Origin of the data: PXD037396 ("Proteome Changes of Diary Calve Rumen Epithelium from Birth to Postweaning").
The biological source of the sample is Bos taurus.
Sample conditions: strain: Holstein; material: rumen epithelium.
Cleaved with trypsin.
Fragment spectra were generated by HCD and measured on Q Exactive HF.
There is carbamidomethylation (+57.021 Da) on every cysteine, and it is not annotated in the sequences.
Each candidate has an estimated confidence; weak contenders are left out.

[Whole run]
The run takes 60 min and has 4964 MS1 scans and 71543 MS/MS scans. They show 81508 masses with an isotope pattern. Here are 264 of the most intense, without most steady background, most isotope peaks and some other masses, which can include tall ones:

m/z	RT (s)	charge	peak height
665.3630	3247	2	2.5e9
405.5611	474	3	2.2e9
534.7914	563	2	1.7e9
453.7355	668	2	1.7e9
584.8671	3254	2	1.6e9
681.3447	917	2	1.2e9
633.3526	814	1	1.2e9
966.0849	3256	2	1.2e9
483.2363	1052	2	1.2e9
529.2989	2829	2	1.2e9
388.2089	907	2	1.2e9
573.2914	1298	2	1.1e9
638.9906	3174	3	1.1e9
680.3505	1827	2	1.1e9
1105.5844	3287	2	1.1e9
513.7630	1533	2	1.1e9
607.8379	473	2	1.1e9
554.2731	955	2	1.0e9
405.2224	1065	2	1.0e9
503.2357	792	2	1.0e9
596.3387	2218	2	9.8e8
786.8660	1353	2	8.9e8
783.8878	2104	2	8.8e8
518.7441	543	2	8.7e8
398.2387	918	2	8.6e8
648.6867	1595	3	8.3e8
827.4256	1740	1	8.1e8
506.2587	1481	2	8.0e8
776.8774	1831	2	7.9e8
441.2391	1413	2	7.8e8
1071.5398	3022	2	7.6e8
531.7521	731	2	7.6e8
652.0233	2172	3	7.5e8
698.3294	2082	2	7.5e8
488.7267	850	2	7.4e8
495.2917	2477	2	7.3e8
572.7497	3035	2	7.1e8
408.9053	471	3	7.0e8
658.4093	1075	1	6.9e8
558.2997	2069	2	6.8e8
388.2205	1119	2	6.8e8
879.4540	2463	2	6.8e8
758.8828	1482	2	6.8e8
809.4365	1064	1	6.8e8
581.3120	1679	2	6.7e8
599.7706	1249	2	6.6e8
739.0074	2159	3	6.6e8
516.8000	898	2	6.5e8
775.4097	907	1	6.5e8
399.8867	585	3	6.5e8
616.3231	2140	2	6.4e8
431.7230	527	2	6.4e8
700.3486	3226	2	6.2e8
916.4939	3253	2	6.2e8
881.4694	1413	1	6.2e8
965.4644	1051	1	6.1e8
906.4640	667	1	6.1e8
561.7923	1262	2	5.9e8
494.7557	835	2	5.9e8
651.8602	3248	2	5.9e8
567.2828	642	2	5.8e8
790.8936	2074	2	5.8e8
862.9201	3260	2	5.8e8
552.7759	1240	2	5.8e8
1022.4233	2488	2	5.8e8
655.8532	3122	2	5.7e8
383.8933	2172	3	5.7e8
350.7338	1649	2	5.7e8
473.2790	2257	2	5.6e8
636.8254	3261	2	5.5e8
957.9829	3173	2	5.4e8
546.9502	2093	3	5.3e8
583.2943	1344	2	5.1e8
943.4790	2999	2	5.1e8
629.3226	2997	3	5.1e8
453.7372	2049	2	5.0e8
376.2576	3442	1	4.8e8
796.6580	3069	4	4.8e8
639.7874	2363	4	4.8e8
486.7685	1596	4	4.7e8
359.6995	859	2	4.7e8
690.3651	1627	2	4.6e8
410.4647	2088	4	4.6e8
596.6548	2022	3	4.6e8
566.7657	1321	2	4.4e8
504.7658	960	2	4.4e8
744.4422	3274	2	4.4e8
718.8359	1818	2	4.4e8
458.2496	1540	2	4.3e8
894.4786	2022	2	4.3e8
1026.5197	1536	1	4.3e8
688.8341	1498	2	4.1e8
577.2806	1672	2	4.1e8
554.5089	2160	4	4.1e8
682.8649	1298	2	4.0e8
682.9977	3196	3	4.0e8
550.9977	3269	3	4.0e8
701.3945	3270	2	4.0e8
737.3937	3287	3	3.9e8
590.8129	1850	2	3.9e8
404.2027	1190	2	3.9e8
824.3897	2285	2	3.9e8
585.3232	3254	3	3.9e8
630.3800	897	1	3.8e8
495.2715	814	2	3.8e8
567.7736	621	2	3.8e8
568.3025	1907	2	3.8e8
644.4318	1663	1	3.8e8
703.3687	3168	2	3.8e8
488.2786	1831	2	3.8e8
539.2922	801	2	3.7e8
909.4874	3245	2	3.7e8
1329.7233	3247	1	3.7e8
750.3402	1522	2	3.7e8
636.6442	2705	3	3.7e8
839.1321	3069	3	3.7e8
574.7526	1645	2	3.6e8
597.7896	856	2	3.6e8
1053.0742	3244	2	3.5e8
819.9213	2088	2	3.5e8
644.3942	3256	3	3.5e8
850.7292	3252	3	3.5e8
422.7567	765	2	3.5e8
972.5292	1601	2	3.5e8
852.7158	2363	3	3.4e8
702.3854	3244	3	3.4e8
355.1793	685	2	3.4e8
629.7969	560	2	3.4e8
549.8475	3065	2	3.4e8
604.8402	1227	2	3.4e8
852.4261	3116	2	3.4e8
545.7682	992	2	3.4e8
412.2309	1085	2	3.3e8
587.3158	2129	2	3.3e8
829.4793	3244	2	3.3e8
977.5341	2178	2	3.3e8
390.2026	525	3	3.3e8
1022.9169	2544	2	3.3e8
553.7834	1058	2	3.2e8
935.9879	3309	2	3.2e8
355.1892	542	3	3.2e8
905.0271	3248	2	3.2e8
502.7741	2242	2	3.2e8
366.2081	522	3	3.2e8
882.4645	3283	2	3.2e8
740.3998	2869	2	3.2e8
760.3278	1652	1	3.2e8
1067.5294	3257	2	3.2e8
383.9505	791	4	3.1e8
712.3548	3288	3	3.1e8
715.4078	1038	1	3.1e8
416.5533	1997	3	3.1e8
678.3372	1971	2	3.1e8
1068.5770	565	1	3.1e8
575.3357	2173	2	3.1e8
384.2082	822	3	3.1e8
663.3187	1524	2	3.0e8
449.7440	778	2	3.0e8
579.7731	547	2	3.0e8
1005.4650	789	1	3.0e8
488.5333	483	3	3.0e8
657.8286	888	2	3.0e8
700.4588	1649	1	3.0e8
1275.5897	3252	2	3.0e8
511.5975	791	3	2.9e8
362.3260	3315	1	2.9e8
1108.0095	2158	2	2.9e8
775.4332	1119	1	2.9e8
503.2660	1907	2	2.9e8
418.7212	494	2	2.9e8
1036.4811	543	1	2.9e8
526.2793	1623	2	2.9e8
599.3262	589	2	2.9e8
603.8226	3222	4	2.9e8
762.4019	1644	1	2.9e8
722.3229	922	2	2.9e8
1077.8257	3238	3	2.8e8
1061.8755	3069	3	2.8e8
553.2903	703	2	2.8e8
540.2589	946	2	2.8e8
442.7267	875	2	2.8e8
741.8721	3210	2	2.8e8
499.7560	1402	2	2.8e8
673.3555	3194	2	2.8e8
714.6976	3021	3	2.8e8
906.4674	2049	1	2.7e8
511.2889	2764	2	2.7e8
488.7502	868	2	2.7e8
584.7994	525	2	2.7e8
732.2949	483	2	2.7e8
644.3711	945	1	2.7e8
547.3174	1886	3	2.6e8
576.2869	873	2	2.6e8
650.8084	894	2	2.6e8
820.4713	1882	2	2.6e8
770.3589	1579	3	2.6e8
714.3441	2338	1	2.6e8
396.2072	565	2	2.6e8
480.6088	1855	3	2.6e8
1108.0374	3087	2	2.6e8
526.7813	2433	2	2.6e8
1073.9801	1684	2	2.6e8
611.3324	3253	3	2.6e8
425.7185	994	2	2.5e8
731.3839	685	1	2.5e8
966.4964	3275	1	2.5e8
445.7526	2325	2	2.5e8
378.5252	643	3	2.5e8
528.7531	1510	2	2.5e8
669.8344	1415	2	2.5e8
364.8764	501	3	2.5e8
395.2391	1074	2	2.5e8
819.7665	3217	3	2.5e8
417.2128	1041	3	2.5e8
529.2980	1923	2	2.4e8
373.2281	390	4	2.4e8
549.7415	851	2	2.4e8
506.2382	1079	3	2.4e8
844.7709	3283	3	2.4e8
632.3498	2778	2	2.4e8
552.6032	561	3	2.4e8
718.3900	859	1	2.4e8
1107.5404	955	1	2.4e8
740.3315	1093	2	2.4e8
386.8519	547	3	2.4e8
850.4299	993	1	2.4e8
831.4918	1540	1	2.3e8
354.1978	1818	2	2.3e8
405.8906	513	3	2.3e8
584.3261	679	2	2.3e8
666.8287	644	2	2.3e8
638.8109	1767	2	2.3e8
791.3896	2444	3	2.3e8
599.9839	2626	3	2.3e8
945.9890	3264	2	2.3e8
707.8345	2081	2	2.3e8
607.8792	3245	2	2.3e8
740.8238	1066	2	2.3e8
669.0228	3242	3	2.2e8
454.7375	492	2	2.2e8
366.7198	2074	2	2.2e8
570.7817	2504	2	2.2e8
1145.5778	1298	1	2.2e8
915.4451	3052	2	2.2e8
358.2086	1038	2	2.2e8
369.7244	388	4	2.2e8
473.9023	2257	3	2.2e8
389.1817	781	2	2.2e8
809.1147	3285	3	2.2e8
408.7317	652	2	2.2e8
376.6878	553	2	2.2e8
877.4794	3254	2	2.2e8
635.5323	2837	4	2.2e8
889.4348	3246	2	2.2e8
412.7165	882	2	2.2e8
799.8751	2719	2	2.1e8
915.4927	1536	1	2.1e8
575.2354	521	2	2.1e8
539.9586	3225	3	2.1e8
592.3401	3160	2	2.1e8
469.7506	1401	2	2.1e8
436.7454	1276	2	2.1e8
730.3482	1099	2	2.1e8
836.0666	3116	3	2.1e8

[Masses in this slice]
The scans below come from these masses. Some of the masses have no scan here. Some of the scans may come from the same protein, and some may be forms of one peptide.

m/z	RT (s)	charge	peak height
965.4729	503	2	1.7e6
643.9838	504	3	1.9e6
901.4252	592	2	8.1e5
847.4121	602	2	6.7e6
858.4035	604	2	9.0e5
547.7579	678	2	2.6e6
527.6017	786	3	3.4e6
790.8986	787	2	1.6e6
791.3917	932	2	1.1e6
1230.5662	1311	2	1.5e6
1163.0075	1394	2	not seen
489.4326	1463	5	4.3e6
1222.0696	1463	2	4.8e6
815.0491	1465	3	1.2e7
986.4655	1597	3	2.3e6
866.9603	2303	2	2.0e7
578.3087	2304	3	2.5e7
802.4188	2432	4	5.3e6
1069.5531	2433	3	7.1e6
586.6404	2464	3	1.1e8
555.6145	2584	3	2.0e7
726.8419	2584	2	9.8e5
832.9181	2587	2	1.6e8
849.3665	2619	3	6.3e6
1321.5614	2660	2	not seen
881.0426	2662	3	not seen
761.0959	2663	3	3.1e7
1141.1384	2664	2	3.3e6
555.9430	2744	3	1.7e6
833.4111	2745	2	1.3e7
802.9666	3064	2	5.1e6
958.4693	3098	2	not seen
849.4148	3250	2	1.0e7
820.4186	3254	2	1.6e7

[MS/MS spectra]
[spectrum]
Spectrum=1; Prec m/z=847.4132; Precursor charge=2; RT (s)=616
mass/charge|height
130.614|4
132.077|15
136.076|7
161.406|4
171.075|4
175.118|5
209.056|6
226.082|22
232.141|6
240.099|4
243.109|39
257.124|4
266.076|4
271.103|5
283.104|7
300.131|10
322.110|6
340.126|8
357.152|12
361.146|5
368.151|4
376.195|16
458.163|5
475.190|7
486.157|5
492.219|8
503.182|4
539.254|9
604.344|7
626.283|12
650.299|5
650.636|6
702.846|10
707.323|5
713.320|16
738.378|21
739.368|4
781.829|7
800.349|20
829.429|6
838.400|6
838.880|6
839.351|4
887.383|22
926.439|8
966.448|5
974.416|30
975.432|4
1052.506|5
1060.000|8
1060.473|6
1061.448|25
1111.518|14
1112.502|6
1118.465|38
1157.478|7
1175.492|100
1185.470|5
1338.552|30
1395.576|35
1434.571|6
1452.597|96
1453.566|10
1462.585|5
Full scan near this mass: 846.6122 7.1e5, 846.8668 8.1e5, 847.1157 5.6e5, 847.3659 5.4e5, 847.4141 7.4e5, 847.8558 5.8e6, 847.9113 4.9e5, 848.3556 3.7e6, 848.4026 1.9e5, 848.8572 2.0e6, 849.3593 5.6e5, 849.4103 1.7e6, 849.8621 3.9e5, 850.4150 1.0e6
Fragment matches: y6 738.38, p-H2O 2+ 838.40, b2 257.12, b2-NH3 240.10, b7-H2O 839.35, b3-NH3 368.15
Matches:
* QQQQESQVPEEHVK	low

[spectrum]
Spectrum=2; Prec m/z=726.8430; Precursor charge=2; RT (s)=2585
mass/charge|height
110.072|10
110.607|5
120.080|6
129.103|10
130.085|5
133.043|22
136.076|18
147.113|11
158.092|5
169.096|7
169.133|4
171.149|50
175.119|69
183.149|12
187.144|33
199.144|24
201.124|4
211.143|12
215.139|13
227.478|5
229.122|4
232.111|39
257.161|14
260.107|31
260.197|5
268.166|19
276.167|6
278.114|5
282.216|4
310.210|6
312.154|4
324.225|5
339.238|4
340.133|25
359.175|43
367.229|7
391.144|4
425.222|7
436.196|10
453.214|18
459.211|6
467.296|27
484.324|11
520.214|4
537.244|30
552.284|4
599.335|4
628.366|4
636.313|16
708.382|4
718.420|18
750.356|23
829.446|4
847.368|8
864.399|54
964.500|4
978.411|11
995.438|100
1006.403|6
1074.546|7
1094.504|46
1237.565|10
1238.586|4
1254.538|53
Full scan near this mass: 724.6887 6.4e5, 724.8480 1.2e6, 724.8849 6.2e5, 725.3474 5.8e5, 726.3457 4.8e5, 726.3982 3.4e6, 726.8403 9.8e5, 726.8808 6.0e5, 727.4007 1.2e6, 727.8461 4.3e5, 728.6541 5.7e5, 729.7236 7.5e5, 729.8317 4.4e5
Fragment matches: y8 995.44, y1 175.12, y7 864.40, y10 1254.54, a2 171.15, y9 1094.50, b3 359.18, int. VC-CO 232.11, int. VC 260.11, y4 537.24, b2 199.14, y6 750.36, immonium C(cam) 133.04, y5 636.31, y8-NH3 978.41, y3 436.20, y7-NH3 847.37, y2 276.17, y1-NH3 158.09, y4-NH3 520.21, int. VT 201.12, int. CVM 391.14
Matches:
* VVCVMNNVTCTR	very high

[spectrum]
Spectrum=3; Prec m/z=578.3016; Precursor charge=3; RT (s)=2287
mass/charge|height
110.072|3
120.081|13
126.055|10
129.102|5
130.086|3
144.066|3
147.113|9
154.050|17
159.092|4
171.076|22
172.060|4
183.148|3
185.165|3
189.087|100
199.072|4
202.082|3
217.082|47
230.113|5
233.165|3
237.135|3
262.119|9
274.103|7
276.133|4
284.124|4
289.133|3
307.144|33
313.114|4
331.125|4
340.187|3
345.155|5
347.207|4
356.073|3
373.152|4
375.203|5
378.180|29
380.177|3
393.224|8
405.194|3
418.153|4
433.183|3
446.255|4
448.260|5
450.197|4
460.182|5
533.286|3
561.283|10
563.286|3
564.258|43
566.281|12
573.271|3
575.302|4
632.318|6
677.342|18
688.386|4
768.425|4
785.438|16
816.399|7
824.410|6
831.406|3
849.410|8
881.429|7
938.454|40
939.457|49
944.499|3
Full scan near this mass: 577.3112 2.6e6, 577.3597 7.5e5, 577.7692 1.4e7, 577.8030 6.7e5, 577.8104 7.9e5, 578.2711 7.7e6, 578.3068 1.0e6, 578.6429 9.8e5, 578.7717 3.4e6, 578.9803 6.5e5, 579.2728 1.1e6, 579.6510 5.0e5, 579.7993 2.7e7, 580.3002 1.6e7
Fragment matches: y7 785.44, y1 147.11, y7 2+ 393.22, b8 849.41, y1-H2O 129.10, y5 575.30, y6 688.39, immonium H 110.07, y1-NH3 130.09, b2 237.14, b8-H2O 831.41
Matches:
* VHSELPGEVPLELGEK	high
Likely co-fragmented peptide: SEGGFIWACK [z=2] - b2 217.08, b3 274.10, y2 307.14, b4 331.13, y3 378.18, y4 564.26, y5 677.34, y6 824.41, y7 881.43, y8 938.45

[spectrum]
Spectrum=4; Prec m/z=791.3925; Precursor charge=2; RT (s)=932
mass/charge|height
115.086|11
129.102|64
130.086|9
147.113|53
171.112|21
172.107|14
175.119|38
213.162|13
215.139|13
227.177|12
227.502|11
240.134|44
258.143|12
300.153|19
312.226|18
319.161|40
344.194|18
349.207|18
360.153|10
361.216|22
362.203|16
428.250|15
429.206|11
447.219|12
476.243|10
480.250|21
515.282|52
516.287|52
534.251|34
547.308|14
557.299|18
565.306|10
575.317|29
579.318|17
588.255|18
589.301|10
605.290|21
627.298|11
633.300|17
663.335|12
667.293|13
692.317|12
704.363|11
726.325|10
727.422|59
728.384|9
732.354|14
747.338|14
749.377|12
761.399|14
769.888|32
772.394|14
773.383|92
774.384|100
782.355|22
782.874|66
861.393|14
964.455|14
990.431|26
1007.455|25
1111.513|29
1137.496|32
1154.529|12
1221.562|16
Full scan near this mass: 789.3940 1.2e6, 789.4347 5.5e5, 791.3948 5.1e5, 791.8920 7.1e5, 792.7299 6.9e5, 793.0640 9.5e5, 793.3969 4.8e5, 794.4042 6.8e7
Fragment matches: p-NH3 2+ 782.87, y1-H2O 129.10, y1 147.11, int. EKFE 534.25, y10-NH3 1137.50, b5 575.32, y9-NH3 990.43, y9 1007.46, y3 361.22, b2 171.11, b3 300.15, b5-H2O 557.30, y3-NH3 344.19, y11-NH3 2+ 633.30, b11 1221.56, b4 428.25, y8-NH3 861.39, y7-NH3 732.35, y10 1154.53, y7 749.38, b6 704.36, y4 476.24, y13-NH3 2+ 726.33, y1-NH3 130.09
Matches:
* LGEKFEETTADGR(cit)K	high

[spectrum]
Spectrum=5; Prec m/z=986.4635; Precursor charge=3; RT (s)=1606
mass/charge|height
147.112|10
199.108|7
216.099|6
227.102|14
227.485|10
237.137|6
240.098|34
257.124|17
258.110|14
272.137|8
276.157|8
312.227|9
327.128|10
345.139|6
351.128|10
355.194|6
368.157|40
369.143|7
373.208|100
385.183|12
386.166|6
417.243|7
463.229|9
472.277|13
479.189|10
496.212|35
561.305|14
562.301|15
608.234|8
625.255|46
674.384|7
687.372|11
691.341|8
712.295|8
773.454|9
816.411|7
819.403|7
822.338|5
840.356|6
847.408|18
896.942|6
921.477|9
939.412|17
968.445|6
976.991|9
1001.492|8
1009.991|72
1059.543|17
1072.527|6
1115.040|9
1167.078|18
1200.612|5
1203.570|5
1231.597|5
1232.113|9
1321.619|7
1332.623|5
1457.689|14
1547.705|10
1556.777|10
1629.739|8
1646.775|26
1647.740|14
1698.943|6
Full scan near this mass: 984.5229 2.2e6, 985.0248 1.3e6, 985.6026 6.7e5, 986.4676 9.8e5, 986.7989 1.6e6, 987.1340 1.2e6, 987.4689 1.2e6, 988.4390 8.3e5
Fragment matches: y3 373.21, y17 2+ 1009.99, b5 625.26, b3 368.16, b4 496.21, b2 240.10, y20 2+ 1167.08, y14 2+ 847.41, b8 939.41, y18 2+ 1059.54, int. QQ 257.12, int. PEVHV 562.30, int. PE 227.10, y12 1457.69, int. QE 258.11, y4 472.28, int. QQQ 385.18, y6 687.37, b3-NH3 351.13, y13 1556.78, y1 147.11, int. QES-H2O 327.13, b4-NH3 479.19, int. PEVH 463.23, y19-NH3 2+ 1115.04, b6 712.30, b14 1629.74, b5-NH3 608.23, y17-NH3 2+ 1001.49, int. PEVHVE 691.34, y2 276.16, int. PE-CO 199.11, y7 816.41, int. QES 345.14, y3-H2O 355.19, int. SQ 216.10, int. VH 237.14, b7 840.36, y9 1072.53, y15 2+ 896.94, int. QQE 386.17, b7-H2O 822.34, y21 2+ 1231.60, b23-H2O 2+ 1332.62
Matches:
* (pyro)-QQQQESQVPEVHVEQQQQESQVPEK	very high

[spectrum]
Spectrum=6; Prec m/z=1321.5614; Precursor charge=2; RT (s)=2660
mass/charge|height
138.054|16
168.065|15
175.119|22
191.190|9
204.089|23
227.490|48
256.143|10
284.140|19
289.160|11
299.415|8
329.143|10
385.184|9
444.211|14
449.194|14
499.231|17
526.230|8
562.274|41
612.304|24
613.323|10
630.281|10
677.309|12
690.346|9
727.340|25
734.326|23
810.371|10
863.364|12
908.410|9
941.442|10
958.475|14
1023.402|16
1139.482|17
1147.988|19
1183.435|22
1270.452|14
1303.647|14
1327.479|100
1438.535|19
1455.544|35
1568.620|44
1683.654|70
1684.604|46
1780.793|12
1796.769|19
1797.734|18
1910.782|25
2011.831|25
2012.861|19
Fragment matches: y11 1327.48, y14 1683.65, y13 1568.62, y4 562.27, y12 1455.54, y17 2011.83, y16 1910.78, int. PWTNID 727.34, y6 734.33, y9 1183.44, y1 175.12, y12-NH3 1438.54, y15 1796.77, y19 2+ 1147.99, int. PW 284.14, int. PWTN 499.23, y19-NH3 2+ 1139.48, y8 1023.40, b5 444.21, y3 449.19, b9 958.48, y10 1270.45, y5 677.31, y7 863.36, y2 289.16, b9-NH3 941.44, b6 630.28, b4-H2O 329.14, int. PW-CO 256.14
Matches:
* GTTSPWTNIDLQGSCCEGDLCNR via the M+1 peak	very high

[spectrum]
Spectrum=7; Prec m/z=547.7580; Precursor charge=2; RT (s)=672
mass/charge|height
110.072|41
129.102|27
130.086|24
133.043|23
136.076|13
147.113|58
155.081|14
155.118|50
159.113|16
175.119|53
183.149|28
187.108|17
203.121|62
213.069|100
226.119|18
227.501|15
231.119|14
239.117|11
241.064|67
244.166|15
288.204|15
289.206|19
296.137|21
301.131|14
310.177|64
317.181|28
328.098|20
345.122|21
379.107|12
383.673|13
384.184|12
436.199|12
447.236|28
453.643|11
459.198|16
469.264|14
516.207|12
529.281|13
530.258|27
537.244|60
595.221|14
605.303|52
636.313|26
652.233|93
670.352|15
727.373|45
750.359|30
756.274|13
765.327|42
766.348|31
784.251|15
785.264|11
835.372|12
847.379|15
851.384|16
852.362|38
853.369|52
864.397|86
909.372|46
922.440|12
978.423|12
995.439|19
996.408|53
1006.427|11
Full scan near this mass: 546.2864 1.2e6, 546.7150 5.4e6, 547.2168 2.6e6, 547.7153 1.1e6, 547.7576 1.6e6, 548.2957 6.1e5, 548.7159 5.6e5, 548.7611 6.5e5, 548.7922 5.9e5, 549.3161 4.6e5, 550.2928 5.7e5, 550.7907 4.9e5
Relative to scan 2, this peptide measures about 358.17 Da lighter. The peaks in common include that scan's y1, y3, y4, y5, y6, y7 and y8.
Fragment matches: y7 864.40, a2 203.12, y4 537.24, y1 175.12, y6 750.36, y5 636.31, immonium C(cam) 133.04, y8 995.44, b4 459.20, y7-NH3 847.38, b2 231.12, y8-NH3 978.42, y3 436.20
Matches:
* VMNNVTCTR	very high

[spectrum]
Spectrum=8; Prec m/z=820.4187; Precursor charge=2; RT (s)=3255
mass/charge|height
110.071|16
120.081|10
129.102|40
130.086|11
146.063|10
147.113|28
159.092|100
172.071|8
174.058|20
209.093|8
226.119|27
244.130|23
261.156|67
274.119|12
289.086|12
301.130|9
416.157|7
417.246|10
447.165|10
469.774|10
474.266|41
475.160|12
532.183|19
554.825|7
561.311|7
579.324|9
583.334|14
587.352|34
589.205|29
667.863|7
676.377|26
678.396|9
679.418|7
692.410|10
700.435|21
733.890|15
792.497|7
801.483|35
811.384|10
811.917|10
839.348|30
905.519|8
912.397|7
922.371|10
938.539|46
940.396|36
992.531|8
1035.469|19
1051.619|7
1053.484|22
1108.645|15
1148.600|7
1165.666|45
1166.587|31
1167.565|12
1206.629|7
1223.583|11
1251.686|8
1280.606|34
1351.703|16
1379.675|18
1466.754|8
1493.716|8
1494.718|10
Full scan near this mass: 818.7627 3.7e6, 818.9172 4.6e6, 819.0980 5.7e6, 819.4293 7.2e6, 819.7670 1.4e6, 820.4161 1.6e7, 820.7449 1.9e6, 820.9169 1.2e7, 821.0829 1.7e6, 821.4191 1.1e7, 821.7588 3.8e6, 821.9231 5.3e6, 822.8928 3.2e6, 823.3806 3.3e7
Fragment matches: immonium W 159.09, y2 261.16, y9 938.54, y12 1165.67, y5 474.27, y1-H2O 129.10, b8 940.40, y8 801.48, b12 1280.61, y6 587.35, b7 839.35, b5 589.21, y1 147.11, y13 2+ 676.38, y2-NH3 244.13, b9 1053.48, y7 700.44, b1 174.06, b4 532.18, b9-H2O 1035.47, b13 1379.68, immonium H 110.07, y14 2+ 733.89, y11 1108.65, y12 2+ 583.33, b2 289.09, b3 475.16, y1-NH3 130.09, b11 1223.58, y9 2+ 469.77, y4 417.25, a3 447.17, b14 isotope 1494.72, a1 146.06, int. WGG 301.13, y14 1466.75, b14 1493.72, y10 1051.62, y13-NH3 2+ 667.86, int. DWGG 416.16, y11 2+ 554.83, a8 912.40
Matches:
* (ac)-MDWGGLHTILGGVNK	very high

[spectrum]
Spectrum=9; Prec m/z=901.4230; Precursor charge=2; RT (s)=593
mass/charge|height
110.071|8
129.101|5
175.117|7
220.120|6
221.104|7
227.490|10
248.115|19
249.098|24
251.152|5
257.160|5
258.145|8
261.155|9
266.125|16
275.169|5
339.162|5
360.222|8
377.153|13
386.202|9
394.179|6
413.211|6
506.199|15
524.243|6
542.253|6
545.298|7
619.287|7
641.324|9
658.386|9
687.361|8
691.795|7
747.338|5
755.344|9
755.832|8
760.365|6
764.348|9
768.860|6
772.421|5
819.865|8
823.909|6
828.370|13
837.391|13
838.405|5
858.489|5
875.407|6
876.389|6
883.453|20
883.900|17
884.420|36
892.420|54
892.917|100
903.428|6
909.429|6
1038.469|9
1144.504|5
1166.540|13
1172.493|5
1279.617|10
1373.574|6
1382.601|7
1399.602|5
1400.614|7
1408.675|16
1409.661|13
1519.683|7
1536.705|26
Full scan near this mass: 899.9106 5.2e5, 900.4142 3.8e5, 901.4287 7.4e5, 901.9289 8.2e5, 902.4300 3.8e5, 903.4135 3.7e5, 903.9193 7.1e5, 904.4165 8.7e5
Fragment matches: p-NH3 2+ 892.92, p-H2O 2+ 892.42, y12 1536.71, b2-NH3 249.10, b2-H2O 248.12, b2 266.13, y11 1408.68, b4-NH3 506.20, b13 2+ 828.37, b3-NH3 377.15, y13 2+ 837.39, y9 1166.54, y10 1279.62, y8 1038.47, y3-NH3 386.20, b12-H2O 2+ 755.34, b12 2+ 764.35, y2-NH3 258.15, immonium H 110.07, b12-NH3 2+ 755.83, b13-NH3 2+ 819.87, y12-NH3 1519.68, b5-NH3 619.29, b11-NH3 1382.60, b11 isotope 1400.61, b11-NH3 2+ 691.80, b7-NH3 876.39, y12 2+ 768.86, b3 394.18, y7 909.43, b7-H2O 875.41, y12-NH3 2+ 760.37, b9 1172.49, b11 1399.60, y1-H2O 129.10, y2-H2O 257.16, b6-NH3 747.34, y2 275.17
Matches:
* QHQELQEQEVQQQK with a sodium ion in place of a proton (+21.982 Da); the site is not settled	high

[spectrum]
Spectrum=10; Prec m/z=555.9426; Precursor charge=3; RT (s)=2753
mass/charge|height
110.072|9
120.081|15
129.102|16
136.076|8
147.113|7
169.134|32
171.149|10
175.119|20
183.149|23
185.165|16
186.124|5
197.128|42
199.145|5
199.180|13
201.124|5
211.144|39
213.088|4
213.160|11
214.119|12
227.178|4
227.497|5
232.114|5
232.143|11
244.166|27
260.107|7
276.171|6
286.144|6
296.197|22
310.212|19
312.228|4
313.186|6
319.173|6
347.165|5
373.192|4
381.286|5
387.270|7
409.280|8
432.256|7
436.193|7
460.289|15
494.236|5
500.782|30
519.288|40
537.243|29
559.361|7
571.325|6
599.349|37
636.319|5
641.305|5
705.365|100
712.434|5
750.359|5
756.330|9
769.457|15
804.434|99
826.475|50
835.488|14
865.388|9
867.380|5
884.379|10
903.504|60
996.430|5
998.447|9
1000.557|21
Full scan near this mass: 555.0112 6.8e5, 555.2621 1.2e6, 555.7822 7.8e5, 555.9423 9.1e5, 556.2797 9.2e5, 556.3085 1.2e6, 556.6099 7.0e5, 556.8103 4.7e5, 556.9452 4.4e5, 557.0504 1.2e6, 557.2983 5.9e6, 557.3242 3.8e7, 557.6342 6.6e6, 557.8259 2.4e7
Against scan 2, this peptide measures about 213.13 Da heavier. The peaks in common include scan 2's y1, y2, y3, y4, y5 and y6.
Fragment matches: y4 537.24, y1 175.12, a2 185.17, b2 213.16, y7 865.39, y3 436.19, y2 276.17, b5 571.33, y8 996.43, y5 636.32, y6 750.36, b3 312.23
Matches:
* LVVVCVMN(deam)NVTCTR	high

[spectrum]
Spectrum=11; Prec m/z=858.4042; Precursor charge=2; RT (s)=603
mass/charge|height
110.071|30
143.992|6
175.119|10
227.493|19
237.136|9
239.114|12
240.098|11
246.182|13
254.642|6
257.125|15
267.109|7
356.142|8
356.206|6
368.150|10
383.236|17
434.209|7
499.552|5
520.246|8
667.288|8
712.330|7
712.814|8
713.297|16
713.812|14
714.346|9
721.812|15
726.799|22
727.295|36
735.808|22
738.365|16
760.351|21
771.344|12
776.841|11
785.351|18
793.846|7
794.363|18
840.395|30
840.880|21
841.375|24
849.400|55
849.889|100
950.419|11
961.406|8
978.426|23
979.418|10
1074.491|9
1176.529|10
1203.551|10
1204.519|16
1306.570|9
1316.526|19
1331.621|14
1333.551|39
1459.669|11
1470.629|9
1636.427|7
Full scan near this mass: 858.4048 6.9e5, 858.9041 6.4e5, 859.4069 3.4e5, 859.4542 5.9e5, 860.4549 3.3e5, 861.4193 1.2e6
Fragment matches: p-NH3 2+ 849.89, p-H2O 2+ 849.40, b11 1333.55, b12-NH3 2+ 727.30, immonium H 110.07, b8 978.43, b12 2+ 735.81, b12-H2O 2+ 726.80, b11-NH3 1316.53, b13 2+ 785.35, y13 2+ 794.36, y3 383.24, b10 1204.52, y6 738.37, b2 257.13, y11 1331.62, y2 246.18, b2-H2O 239.11, b2-NH3 240.10, a8 950.42, y12 1459.67, b13-NH3 2+ 776.84, b3-NH3 368.15, y10 1203.55, int. HV 237.14, b12 1470.63, int. PEE 356.14, b8-NH3 961.41, int. EH 267.11
Matches:
* QQQQESQVPEEHVK and a sodium ion in place of a proton (+21.982 Da), position not fixed by the fragments	high

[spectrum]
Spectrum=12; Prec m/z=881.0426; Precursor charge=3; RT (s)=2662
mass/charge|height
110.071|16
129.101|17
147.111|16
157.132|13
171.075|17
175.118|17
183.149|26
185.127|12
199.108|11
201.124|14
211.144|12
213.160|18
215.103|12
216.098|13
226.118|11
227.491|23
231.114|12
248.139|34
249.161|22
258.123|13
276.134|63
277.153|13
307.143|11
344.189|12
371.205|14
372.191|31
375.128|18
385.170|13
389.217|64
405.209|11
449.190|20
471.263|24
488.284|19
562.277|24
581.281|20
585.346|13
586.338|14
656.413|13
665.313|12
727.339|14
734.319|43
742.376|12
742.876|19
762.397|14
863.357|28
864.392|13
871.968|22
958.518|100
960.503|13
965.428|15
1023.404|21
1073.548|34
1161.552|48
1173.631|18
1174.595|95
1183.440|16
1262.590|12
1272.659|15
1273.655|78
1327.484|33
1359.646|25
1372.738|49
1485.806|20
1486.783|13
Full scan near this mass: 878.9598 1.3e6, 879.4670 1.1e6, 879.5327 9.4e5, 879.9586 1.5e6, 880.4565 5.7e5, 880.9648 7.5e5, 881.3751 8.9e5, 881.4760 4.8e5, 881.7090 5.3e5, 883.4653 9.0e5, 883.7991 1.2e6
Fragment matches: y6 734.32, y11 1327.48, y7 863.36, y4 562.28, y8 1023.40, y3 449.19, y1 175.12, y9 1183.44
Matches:
* GTTSPWTNIDLQGSCCEGDLCNR	high
Likely co-fragmented peptide: QFIVVTDPVTNEGTLK [z=2] - y1 147.11, b2 276.13, b3 389.22, b4 488.28, y7 762.40, y9 958.52, y10 1073.55, y11 1174.60, y12 1273.66, y13 1372.74, y14 1485.81

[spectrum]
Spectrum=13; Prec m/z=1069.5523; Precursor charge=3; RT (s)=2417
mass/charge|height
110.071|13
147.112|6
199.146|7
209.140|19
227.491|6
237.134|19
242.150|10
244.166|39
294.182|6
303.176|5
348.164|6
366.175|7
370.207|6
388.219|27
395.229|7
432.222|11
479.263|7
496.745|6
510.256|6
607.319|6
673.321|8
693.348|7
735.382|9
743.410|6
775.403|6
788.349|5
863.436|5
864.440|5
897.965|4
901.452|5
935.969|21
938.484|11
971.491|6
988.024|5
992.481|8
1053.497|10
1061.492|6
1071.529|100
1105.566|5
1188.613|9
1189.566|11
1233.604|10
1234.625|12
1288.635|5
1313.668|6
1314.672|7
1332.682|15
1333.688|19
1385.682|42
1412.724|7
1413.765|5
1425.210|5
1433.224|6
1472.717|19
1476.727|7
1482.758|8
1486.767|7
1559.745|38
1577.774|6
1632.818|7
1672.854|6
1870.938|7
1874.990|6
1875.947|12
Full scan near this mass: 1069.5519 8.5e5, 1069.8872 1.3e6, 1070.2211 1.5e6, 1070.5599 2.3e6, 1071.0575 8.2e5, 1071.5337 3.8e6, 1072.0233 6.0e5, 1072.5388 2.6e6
Fragment matches: y9 1071.53, y2 244.17, a2 209.14, b2 237.13, b11 isotope 1333.69, b11 1332.68, immonium H 110.07, b16-H2O 1875.95, b7 2+ 432.22, b16-H2O 2+ 938.48, int. LQ 242.15, b10 1233.60, b6 735.38, b8 992.48, b4 479.26, b3 366.18, b11-H2O 1314.67, y12 1412.72, y11 1313.67, y1 147.11, b3-H2O 348.16, b8 2+ 496.75, b5 607.32, y16 1874.99, int. LQQ 370.21, y13 2+ 775.40, b7 isotope 864.44, b7 863.44, b9 1105.57, b15 2+ 897.97
Matches:
* HVELQQQELQVPEVHVELQQQESQVPK	very high

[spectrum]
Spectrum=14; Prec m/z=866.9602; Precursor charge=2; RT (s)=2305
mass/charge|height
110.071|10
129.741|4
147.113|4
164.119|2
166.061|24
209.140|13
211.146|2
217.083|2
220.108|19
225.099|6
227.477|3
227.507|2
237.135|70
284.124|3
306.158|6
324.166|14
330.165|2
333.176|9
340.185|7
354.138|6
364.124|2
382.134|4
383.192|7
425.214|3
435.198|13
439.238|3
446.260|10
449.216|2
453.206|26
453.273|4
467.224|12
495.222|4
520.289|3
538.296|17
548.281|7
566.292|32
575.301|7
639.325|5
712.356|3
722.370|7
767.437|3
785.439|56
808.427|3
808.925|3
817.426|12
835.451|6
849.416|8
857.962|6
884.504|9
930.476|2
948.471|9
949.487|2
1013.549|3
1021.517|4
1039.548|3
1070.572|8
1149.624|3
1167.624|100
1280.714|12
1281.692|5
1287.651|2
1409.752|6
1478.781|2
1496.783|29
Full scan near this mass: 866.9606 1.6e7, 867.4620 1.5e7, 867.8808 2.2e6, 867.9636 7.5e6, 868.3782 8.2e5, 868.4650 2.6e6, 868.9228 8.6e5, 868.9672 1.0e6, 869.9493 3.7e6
The same neutral mass as scan 3, at another charge and at about the same time. Shared peaks include that scan's b2, b8, y1, y5 and y7.
Fragment matches: y11 1167.62, b2 237.14, y7 785.44, b5 566.29, y14 1496.78, b4 453.21, a5 538.30, b3 324.17, a2 209.14, b4-H2O 435.20, int. HSEL 467.22, y12 1280.71, y15 2+ 817.43, immonium H 110.07, y4 446.26, b9 948.47, y8 884.50, y3 333.18, y10 1070.57, b8 849.42, int. ELP 340.19, b5-H2O 548.28, y5 575.30, int. PGEV 383.19, y13 1409.75, b3-H2O 306.16, int. HSE 354.14, int. HS 225.10, y1 147.11, int. PLEL 453.27, y11-H2O 1149.62, y9 1013.55, a4 425.21, y15-H2O 2+ isotope 808.93, int. PGE 284.12, y15-H2O 2+ 808.43, int. SE 217.08, y14-H2O 1478.78, b12 1287.65, int. SEL 330.17, int. LP 211.15, b9-H2O 930.48
Matches:
* VHSELPGEVPLELGEK	very high

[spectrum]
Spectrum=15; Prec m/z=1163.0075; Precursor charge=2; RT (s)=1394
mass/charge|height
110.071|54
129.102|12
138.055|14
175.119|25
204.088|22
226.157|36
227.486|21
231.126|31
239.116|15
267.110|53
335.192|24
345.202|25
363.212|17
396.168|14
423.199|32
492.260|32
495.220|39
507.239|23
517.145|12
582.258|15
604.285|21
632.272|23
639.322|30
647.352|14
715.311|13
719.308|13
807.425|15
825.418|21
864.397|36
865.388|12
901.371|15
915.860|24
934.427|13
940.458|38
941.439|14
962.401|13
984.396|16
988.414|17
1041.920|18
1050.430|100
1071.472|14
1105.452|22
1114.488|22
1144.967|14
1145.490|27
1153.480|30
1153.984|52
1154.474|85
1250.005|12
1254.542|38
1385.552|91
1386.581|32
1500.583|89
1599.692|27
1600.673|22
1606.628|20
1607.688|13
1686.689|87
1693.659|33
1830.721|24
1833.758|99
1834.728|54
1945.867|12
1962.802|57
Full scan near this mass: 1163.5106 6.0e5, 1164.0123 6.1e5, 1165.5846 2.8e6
Fragment matches: y18 2+ 1050.43, y16 1833.76, y12 1385.55, y13 1500.58, y15 1686.69, p-NH3 2+ 1154.47, y17 1962.80, immonium H 110.07, int. HE 267.11, p-H2O 2+ 1153.98, y11 1254.54, b8 940.46, y8 864.40, b2 226.16, b4 492.26, b5 639.32, y10 1153.48, b3-H2O 345.20, y1 175.12, y19 2+ 1114.49, b7 825.42, y18-NH3 2+ 1041.92, b3 363.21, b7-H2O 807.43, int. HE-CO 239.12, y6 647.35, b9 1071.47
Matches:
* PKHEFSVDMTCEGCSNAVTR	very high

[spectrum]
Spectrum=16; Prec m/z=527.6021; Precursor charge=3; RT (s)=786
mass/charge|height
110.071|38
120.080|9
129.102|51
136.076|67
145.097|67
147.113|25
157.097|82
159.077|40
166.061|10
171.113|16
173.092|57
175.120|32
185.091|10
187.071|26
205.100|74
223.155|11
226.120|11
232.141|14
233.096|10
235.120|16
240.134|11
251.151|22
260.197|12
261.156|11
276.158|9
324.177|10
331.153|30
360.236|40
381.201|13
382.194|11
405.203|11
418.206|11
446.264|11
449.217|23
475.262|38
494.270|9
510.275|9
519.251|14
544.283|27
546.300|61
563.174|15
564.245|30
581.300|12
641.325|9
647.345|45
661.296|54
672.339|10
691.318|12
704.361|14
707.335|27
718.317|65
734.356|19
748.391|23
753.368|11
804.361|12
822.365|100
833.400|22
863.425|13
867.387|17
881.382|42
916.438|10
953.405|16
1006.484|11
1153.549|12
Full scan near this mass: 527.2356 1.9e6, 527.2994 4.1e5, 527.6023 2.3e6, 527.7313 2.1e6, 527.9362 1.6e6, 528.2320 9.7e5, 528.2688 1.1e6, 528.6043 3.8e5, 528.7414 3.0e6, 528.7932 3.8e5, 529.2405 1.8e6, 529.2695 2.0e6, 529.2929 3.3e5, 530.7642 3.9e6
Against scan 4, the neutral mass is about 0.99 Da lighter. Shared peaks include scan 4's b2, b6 and y1. Moved by the same mass: scan 4's y3 to 360.24, y4 to 475.26, y7 to 748.39, y9 to 1006.48, y10 to 1153.55.
Fragment matches: y5 546.30, y1-H2O 129.10, y6 647.35, y3 360.24, y4 475.26, y1 147.11, y7 748.39, b7 833.40, y13 2+ 734.36, b2 171.11, b6 704.36, y10 1153.55, y9 1006.48, y6 2+ 324.18, b8-H2O 916.44, y11 2+ 641.33, immonium F 120.08
Matches:
* LGEKFEETTADGRK	very high

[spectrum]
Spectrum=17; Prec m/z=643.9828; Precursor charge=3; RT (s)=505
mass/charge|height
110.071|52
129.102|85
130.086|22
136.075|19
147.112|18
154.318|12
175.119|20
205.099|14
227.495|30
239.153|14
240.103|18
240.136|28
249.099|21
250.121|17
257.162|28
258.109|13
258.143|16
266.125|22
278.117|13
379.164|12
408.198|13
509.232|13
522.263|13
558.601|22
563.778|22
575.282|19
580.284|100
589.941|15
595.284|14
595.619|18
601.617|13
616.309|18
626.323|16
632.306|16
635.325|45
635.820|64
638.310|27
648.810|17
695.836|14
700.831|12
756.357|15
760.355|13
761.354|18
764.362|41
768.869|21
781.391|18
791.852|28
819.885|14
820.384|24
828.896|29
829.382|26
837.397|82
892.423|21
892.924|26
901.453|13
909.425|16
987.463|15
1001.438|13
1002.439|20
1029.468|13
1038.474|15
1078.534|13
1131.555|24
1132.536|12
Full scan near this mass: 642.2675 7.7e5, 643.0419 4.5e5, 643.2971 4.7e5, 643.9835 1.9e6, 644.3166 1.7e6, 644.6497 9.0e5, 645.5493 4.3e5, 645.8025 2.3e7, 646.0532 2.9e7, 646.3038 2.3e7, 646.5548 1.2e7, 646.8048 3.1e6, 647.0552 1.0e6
Compared with scan 9, this peptide measures about 128.10 Da heavier. Shared peaks include scan 9's y7, y8, y12 2+ and y13 2+. Shifted by that mass, divided by the ion's charge: scan 9's b13 2+ to 892.42 (b14 2+ here).
Fragment matches: y1-H2O 129.10, y13 2+ 837.40, immonium H 110.07, b12 2+ 764.36, y13-NH3 2+ 828.90, b2 257.16, b2-NH3 240.14, p-NH3 3+ 638.31, y14-NH3 2+ 892.92, b13-NH3 2+ isotope 820.38, b9-H2O 1131.56, y13 3+ 558.60, y1-NH3 130.09, y12 2+ 768.87, b14 2+ 892.42, b9 2+ 575.28, y1 147.11, y6 781.39, y7 909.43, y2-NH3 258.14, y8 1038.47, y11-H2O 2+ 695.84, b13-NH3 2+ 819.89, b2-H2O 239.15, y12-NH3 2+ 760.36, b9-NH3 1132.54
Matches:
* KQHQELQEQEVQQQK + a sodium ion in place of a proton (+21.982 Da) (site open)	high

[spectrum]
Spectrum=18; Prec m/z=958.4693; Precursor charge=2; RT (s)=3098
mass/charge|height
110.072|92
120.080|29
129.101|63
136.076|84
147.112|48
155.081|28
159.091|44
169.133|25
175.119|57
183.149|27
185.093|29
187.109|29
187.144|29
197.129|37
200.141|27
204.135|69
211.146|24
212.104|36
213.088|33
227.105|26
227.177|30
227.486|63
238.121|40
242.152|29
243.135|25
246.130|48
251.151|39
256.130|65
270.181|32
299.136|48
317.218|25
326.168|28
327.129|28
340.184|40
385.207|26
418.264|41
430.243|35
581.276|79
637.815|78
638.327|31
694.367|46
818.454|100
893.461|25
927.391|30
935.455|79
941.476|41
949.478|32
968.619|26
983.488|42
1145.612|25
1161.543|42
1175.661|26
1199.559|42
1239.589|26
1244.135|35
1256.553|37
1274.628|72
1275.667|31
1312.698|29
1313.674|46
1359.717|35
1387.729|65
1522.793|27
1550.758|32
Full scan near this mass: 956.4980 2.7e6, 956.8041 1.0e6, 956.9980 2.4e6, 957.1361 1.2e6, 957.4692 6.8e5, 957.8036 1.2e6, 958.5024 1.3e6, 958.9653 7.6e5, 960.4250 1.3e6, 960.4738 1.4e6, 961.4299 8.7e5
Fragment matches: immonium H 110.07, y2 204.14, y1-H2O 129.10, y1 147.11, a2 246.13, y4 418.26, b11 1256.55, p-H2O 2+ 949.48, b8 927.39, y12 1312.70, y2-NH3 187.11, y11 1175.66, y3 317.22
Matches:
* CINSEHSVDTLLETLGK	very high

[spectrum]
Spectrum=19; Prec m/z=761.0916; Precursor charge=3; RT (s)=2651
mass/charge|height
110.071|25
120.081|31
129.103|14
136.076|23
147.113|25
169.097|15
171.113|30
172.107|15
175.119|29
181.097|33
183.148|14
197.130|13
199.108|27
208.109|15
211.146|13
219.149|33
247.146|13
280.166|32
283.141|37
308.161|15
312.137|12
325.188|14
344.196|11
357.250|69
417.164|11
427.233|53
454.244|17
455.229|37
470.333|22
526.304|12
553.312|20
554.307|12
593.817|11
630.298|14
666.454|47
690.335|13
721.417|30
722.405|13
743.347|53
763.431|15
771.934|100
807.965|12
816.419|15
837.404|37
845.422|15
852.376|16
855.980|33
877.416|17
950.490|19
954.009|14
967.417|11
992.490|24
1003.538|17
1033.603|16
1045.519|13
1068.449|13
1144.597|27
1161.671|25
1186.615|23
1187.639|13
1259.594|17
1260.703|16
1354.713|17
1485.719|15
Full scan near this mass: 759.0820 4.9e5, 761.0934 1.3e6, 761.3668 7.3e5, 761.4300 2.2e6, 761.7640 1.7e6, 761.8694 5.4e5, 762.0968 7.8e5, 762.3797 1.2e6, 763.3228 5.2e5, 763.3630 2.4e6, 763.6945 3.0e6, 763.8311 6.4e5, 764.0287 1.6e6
Fragment matches: y14 2+ 771.93, y3 357.25, y6 666.45, int. PGQ 283.14, b4-NH3 455.23, int. VF-CO 219.15, y16 2+ 855.98, immonium F 120.08, immonium H 110.07, y1 147.11, y10 1161.67, y4 470.33, b5-H2O 553.31, b10-H2O 1003.54, b4-H2O 454.24, y9 1033.60, b3-NH3 308.16, b2-H2O 208.11, int. PA 169.10, b18-H2O 2+ 954.01, int. LP-CO 183.15, y1-H2O 129.10, b3 325.19, int. VF 247.15, int. LP 211.15, int. PV 197.13, int. PVF 344.20
Matches:
* QPVFVPAPGQVQETHPVLPLK	high

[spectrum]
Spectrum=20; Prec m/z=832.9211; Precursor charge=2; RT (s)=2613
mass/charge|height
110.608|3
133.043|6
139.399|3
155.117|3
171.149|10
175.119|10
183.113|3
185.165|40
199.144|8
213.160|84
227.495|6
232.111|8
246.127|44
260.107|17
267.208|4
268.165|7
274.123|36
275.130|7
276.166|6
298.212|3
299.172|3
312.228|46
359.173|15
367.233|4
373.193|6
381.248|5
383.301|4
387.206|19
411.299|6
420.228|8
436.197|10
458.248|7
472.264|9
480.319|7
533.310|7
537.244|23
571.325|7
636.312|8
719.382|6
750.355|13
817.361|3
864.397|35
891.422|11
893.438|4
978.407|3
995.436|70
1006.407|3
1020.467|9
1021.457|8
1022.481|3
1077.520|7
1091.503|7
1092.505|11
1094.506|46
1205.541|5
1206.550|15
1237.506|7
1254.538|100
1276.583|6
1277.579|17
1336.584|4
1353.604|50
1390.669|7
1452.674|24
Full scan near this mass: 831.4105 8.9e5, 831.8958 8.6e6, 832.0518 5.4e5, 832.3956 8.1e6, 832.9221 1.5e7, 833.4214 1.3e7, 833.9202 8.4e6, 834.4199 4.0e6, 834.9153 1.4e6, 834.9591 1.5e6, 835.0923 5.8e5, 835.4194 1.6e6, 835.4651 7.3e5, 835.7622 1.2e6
Against scan 10, this peptide measures about 0.98 Da lighter. Shared peaks include that scan's b3, b5, y1, y2, y3, y4, y5 and y6. Shifted by that mass: scan 10's y7 to 864.40, y8 to 995.44.
Fragment matches: y10 1254.54, b2 213.16, y8 995.44, y11 1353.60, b3 312.23, y9 1094.51, a2 185.17, y7 864.40, y12 1452.67, y4 537.24, int. VC 260.11, int. VVC 359.17, y6 750.36, y1 175.12, y3 436.20, int. VV-CO 171.15, int. VC-CO 232.11, int. VV 199.14, y5 636.31, b5 571.33, y10-NH3 1237.51, immonium C(cam) 133.04, b4 411.30, y2 276.17, y11-NH3 1336.58, a4 383.30, y8-NH3 978.41, int. VVV 298.21
Matches:
* LVVVCVMNNVTCTR	very high
Likely co-fragmented peptide: CLLANAEGDGELCIK [z=2] - b2 274.12, b3 387.21, y3 420.23, y4 533.31, y8 891.42, y9 1020.47, y10 1091.50, y11 1205.54, y12 1276.58

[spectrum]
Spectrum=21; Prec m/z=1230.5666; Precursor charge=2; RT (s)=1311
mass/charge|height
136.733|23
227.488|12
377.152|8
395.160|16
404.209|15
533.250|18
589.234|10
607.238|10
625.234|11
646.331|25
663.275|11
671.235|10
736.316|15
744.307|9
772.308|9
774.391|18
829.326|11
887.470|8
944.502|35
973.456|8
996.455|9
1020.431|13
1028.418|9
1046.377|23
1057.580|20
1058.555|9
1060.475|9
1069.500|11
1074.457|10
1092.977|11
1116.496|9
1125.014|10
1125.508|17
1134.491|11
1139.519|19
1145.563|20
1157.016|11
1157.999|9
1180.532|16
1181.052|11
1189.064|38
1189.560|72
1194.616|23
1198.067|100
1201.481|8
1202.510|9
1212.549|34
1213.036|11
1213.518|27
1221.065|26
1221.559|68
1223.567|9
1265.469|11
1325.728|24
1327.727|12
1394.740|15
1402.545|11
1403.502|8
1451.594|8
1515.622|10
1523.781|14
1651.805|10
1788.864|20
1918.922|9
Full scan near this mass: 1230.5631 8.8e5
Fragment matches: p-NH3 2+ 1221.56, y8 944.50, p-H2O 2+ 1221.07, y5 646.33, y10 1194.62, y15 1788.86, y9 1057.58, y4 533.25, y6 774.39, b3 395.16, y3 404.21, y12 1394.74, y13 1523.78, b10 1265.47, b11 1402.55, b19 2+ 1157.02, y18-NH3 2+ 1092.98, b5 671.24, y14 1651.81, b12 1515.62, b5-CH4SO 607.24, b3-H2O 377.15, y7 887.47
Matches:
* EQHM(ox)EHQEAEHLGLQLEQEK via the M+1 peak	very high

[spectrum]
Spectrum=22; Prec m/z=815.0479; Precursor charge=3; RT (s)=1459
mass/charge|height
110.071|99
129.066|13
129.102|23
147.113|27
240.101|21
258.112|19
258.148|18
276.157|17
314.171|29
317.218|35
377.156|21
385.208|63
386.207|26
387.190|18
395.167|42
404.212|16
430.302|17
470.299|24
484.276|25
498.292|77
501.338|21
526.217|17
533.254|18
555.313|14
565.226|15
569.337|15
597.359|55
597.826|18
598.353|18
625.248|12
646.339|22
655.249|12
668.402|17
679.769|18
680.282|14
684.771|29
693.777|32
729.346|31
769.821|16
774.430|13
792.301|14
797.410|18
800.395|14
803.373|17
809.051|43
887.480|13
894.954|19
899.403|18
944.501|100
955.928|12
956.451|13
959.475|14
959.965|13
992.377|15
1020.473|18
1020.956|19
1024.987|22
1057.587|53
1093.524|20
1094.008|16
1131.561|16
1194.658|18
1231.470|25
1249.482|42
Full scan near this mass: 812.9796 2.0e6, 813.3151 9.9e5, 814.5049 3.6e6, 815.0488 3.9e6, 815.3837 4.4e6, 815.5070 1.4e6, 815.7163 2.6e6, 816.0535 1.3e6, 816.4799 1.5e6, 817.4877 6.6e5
Fragment matches: y8 944.50, immonium H 110.07, y9 1057.59, p-H2O 3+ 809.05, b3 395.17, b10 1249.48, b11 2+ 693.78, y18 3+ 729.35, b11-H2O 2+ 684.77, y1 147.11, y3-H2O 386.21, b10-H2O 1231.47, int. LQLE 484.28, y1-H2O 129.10, y17 2+ 1024.99, y5 646.34, b3-H2O 377.16, b2-H2O 240.10, y18 2+ 1093.52, b2 258.11, y15 2+ 894.95, y10 2+ 597.83, b17 2+ 1020.47, y2-H2O 258.15, y4 533.25, b15 2+ 899.40, y10 1194.66, y3-NH3 387.19, y2 276.16, y3 404.21, b13-H2O 2+ 769.82, y16 2+ 959.48, b6 792.30, y7 887.48, b5 655.25, b16 2+ 955.93, b10 2+ 625.25
Matches:
* EQHMEHQEAEHLGLQLEQEK	very high

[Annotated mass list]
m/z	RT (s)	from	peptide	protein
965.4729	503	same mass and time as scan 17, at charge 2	KQHQELQEQEVQQQK and a sodium ion in place of a proton (+21.982 Da), position not fixed by the fragments	IVL
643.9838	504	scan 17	KQHQELQEQEVQQQK + a sodium ion in place of a proton (+21.982 Da) (site open)	IVL
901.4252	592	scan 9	QHQELQEQEVQQQK and a sodium ion in place of a proton (+21.982 Da), position not fixed by the fragments	IVL
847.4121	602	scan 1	QQQQESQVPEEHVK (uncertain)	IVL, if the peptide is right
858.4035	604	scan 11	QQQQESQVPEEHVK, carrying a sodium ion in place of a proton (+21.982 Da) at an undetermined site	IVL
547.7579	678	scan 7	VMNNVTCTR	FABP5
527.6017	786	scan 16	LGEKFEETTADGRK	FABP5
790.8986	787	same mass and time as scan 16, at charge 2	LGEKFEETTADGRK	FABP5
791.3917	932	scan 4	LGEKFEETTADGR(cit)K	FABP5
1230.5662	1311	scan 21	EQHM(ox)EHQEAEHLGLQLEQEK via the M+1 peak	IVL
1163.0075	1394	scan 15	PKHEFSVDMTCEGCSNAVTR	ATOX1
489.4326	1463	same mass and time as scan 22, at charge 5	EQHMEHQEAEHLGLQLEQEK	IVL
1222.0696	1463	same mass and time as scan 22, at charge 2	EQHMEHQEAEHLGLQLEQEK	IVL
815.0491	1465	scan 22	EQHMEHQEAEHLGLQLEQEK	IVL
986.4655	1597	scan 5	(pyro)-QQQQESQVPEVHVEQQQQESQVPEK	IVL
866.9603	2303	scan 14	VHSELPGEVPLELGEK	IVL
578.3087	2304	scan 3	VHSELPGEVPLELGEK	IVL
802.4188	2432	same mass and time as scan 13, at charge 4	HVELQQQELQVPEVHVELQQQESQVPK	IVL
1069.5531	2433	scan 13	HVELQQQELQVPEVHVELQQQESQVPK	IVL
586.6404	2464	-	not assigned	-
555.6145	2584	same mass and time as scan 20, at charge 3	LVVVCVMNNVTCTR	FABP5
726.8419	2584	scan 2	VVCVMNNVTCTR	FABP5
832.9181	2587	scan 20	LVVVCVMNNVTCTR	FABP5
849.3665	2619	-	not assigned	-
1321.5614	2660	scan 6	GTTSPWTNIDLQGSCCEGDLCNR via the M+1 peak	LYPD5
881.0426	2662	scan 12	GTTSPWTNIDLQGSCCEGDLCNR	LYPD5
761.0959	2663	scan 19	QPVFVPAPGQVQETHPVLPLK	IVL
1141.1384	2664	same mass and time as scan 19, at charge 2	QPVFVPAPGQVQETHPVLPLK	IVL
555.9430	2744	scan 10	LVVVCVMN(deam)NVTCTR	FABP5
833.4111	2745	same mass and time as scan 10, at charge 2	LVVVCVMN(deam)NVTCTR	FABP5
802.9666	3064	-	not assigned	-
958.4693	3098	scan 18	CINSEHSVDTLLETLGK	ATOX1
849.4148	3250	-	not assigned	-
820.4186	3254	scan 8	(ac)-MDWGGLHTILGGVNK	GJB2

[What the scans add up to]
- Scans 2, 4, 7, 10, 16 and 20: 4 peptides of Fatty acid-binding protein 5 (FABP5, P55052). These scans cover residues 69-82 and 116-129 of its 135 residues.
- Scans 3, 5, 9, 11, 13, 14, 17, 19, 21 and 22: 8 peptides of IVL protein (IVL, A6QNU2). These scans cover residues 47-62, 230-295, 300-334 and 384-404 of its 422 residues. Scan 1 may belong here too.
- Scans 15 and 18: 2 peptides of Copper transport protein ATOX1 (ATOX1, Q3T0E0). These scans cover residues 2-21 and 41-57 of its 68 residues.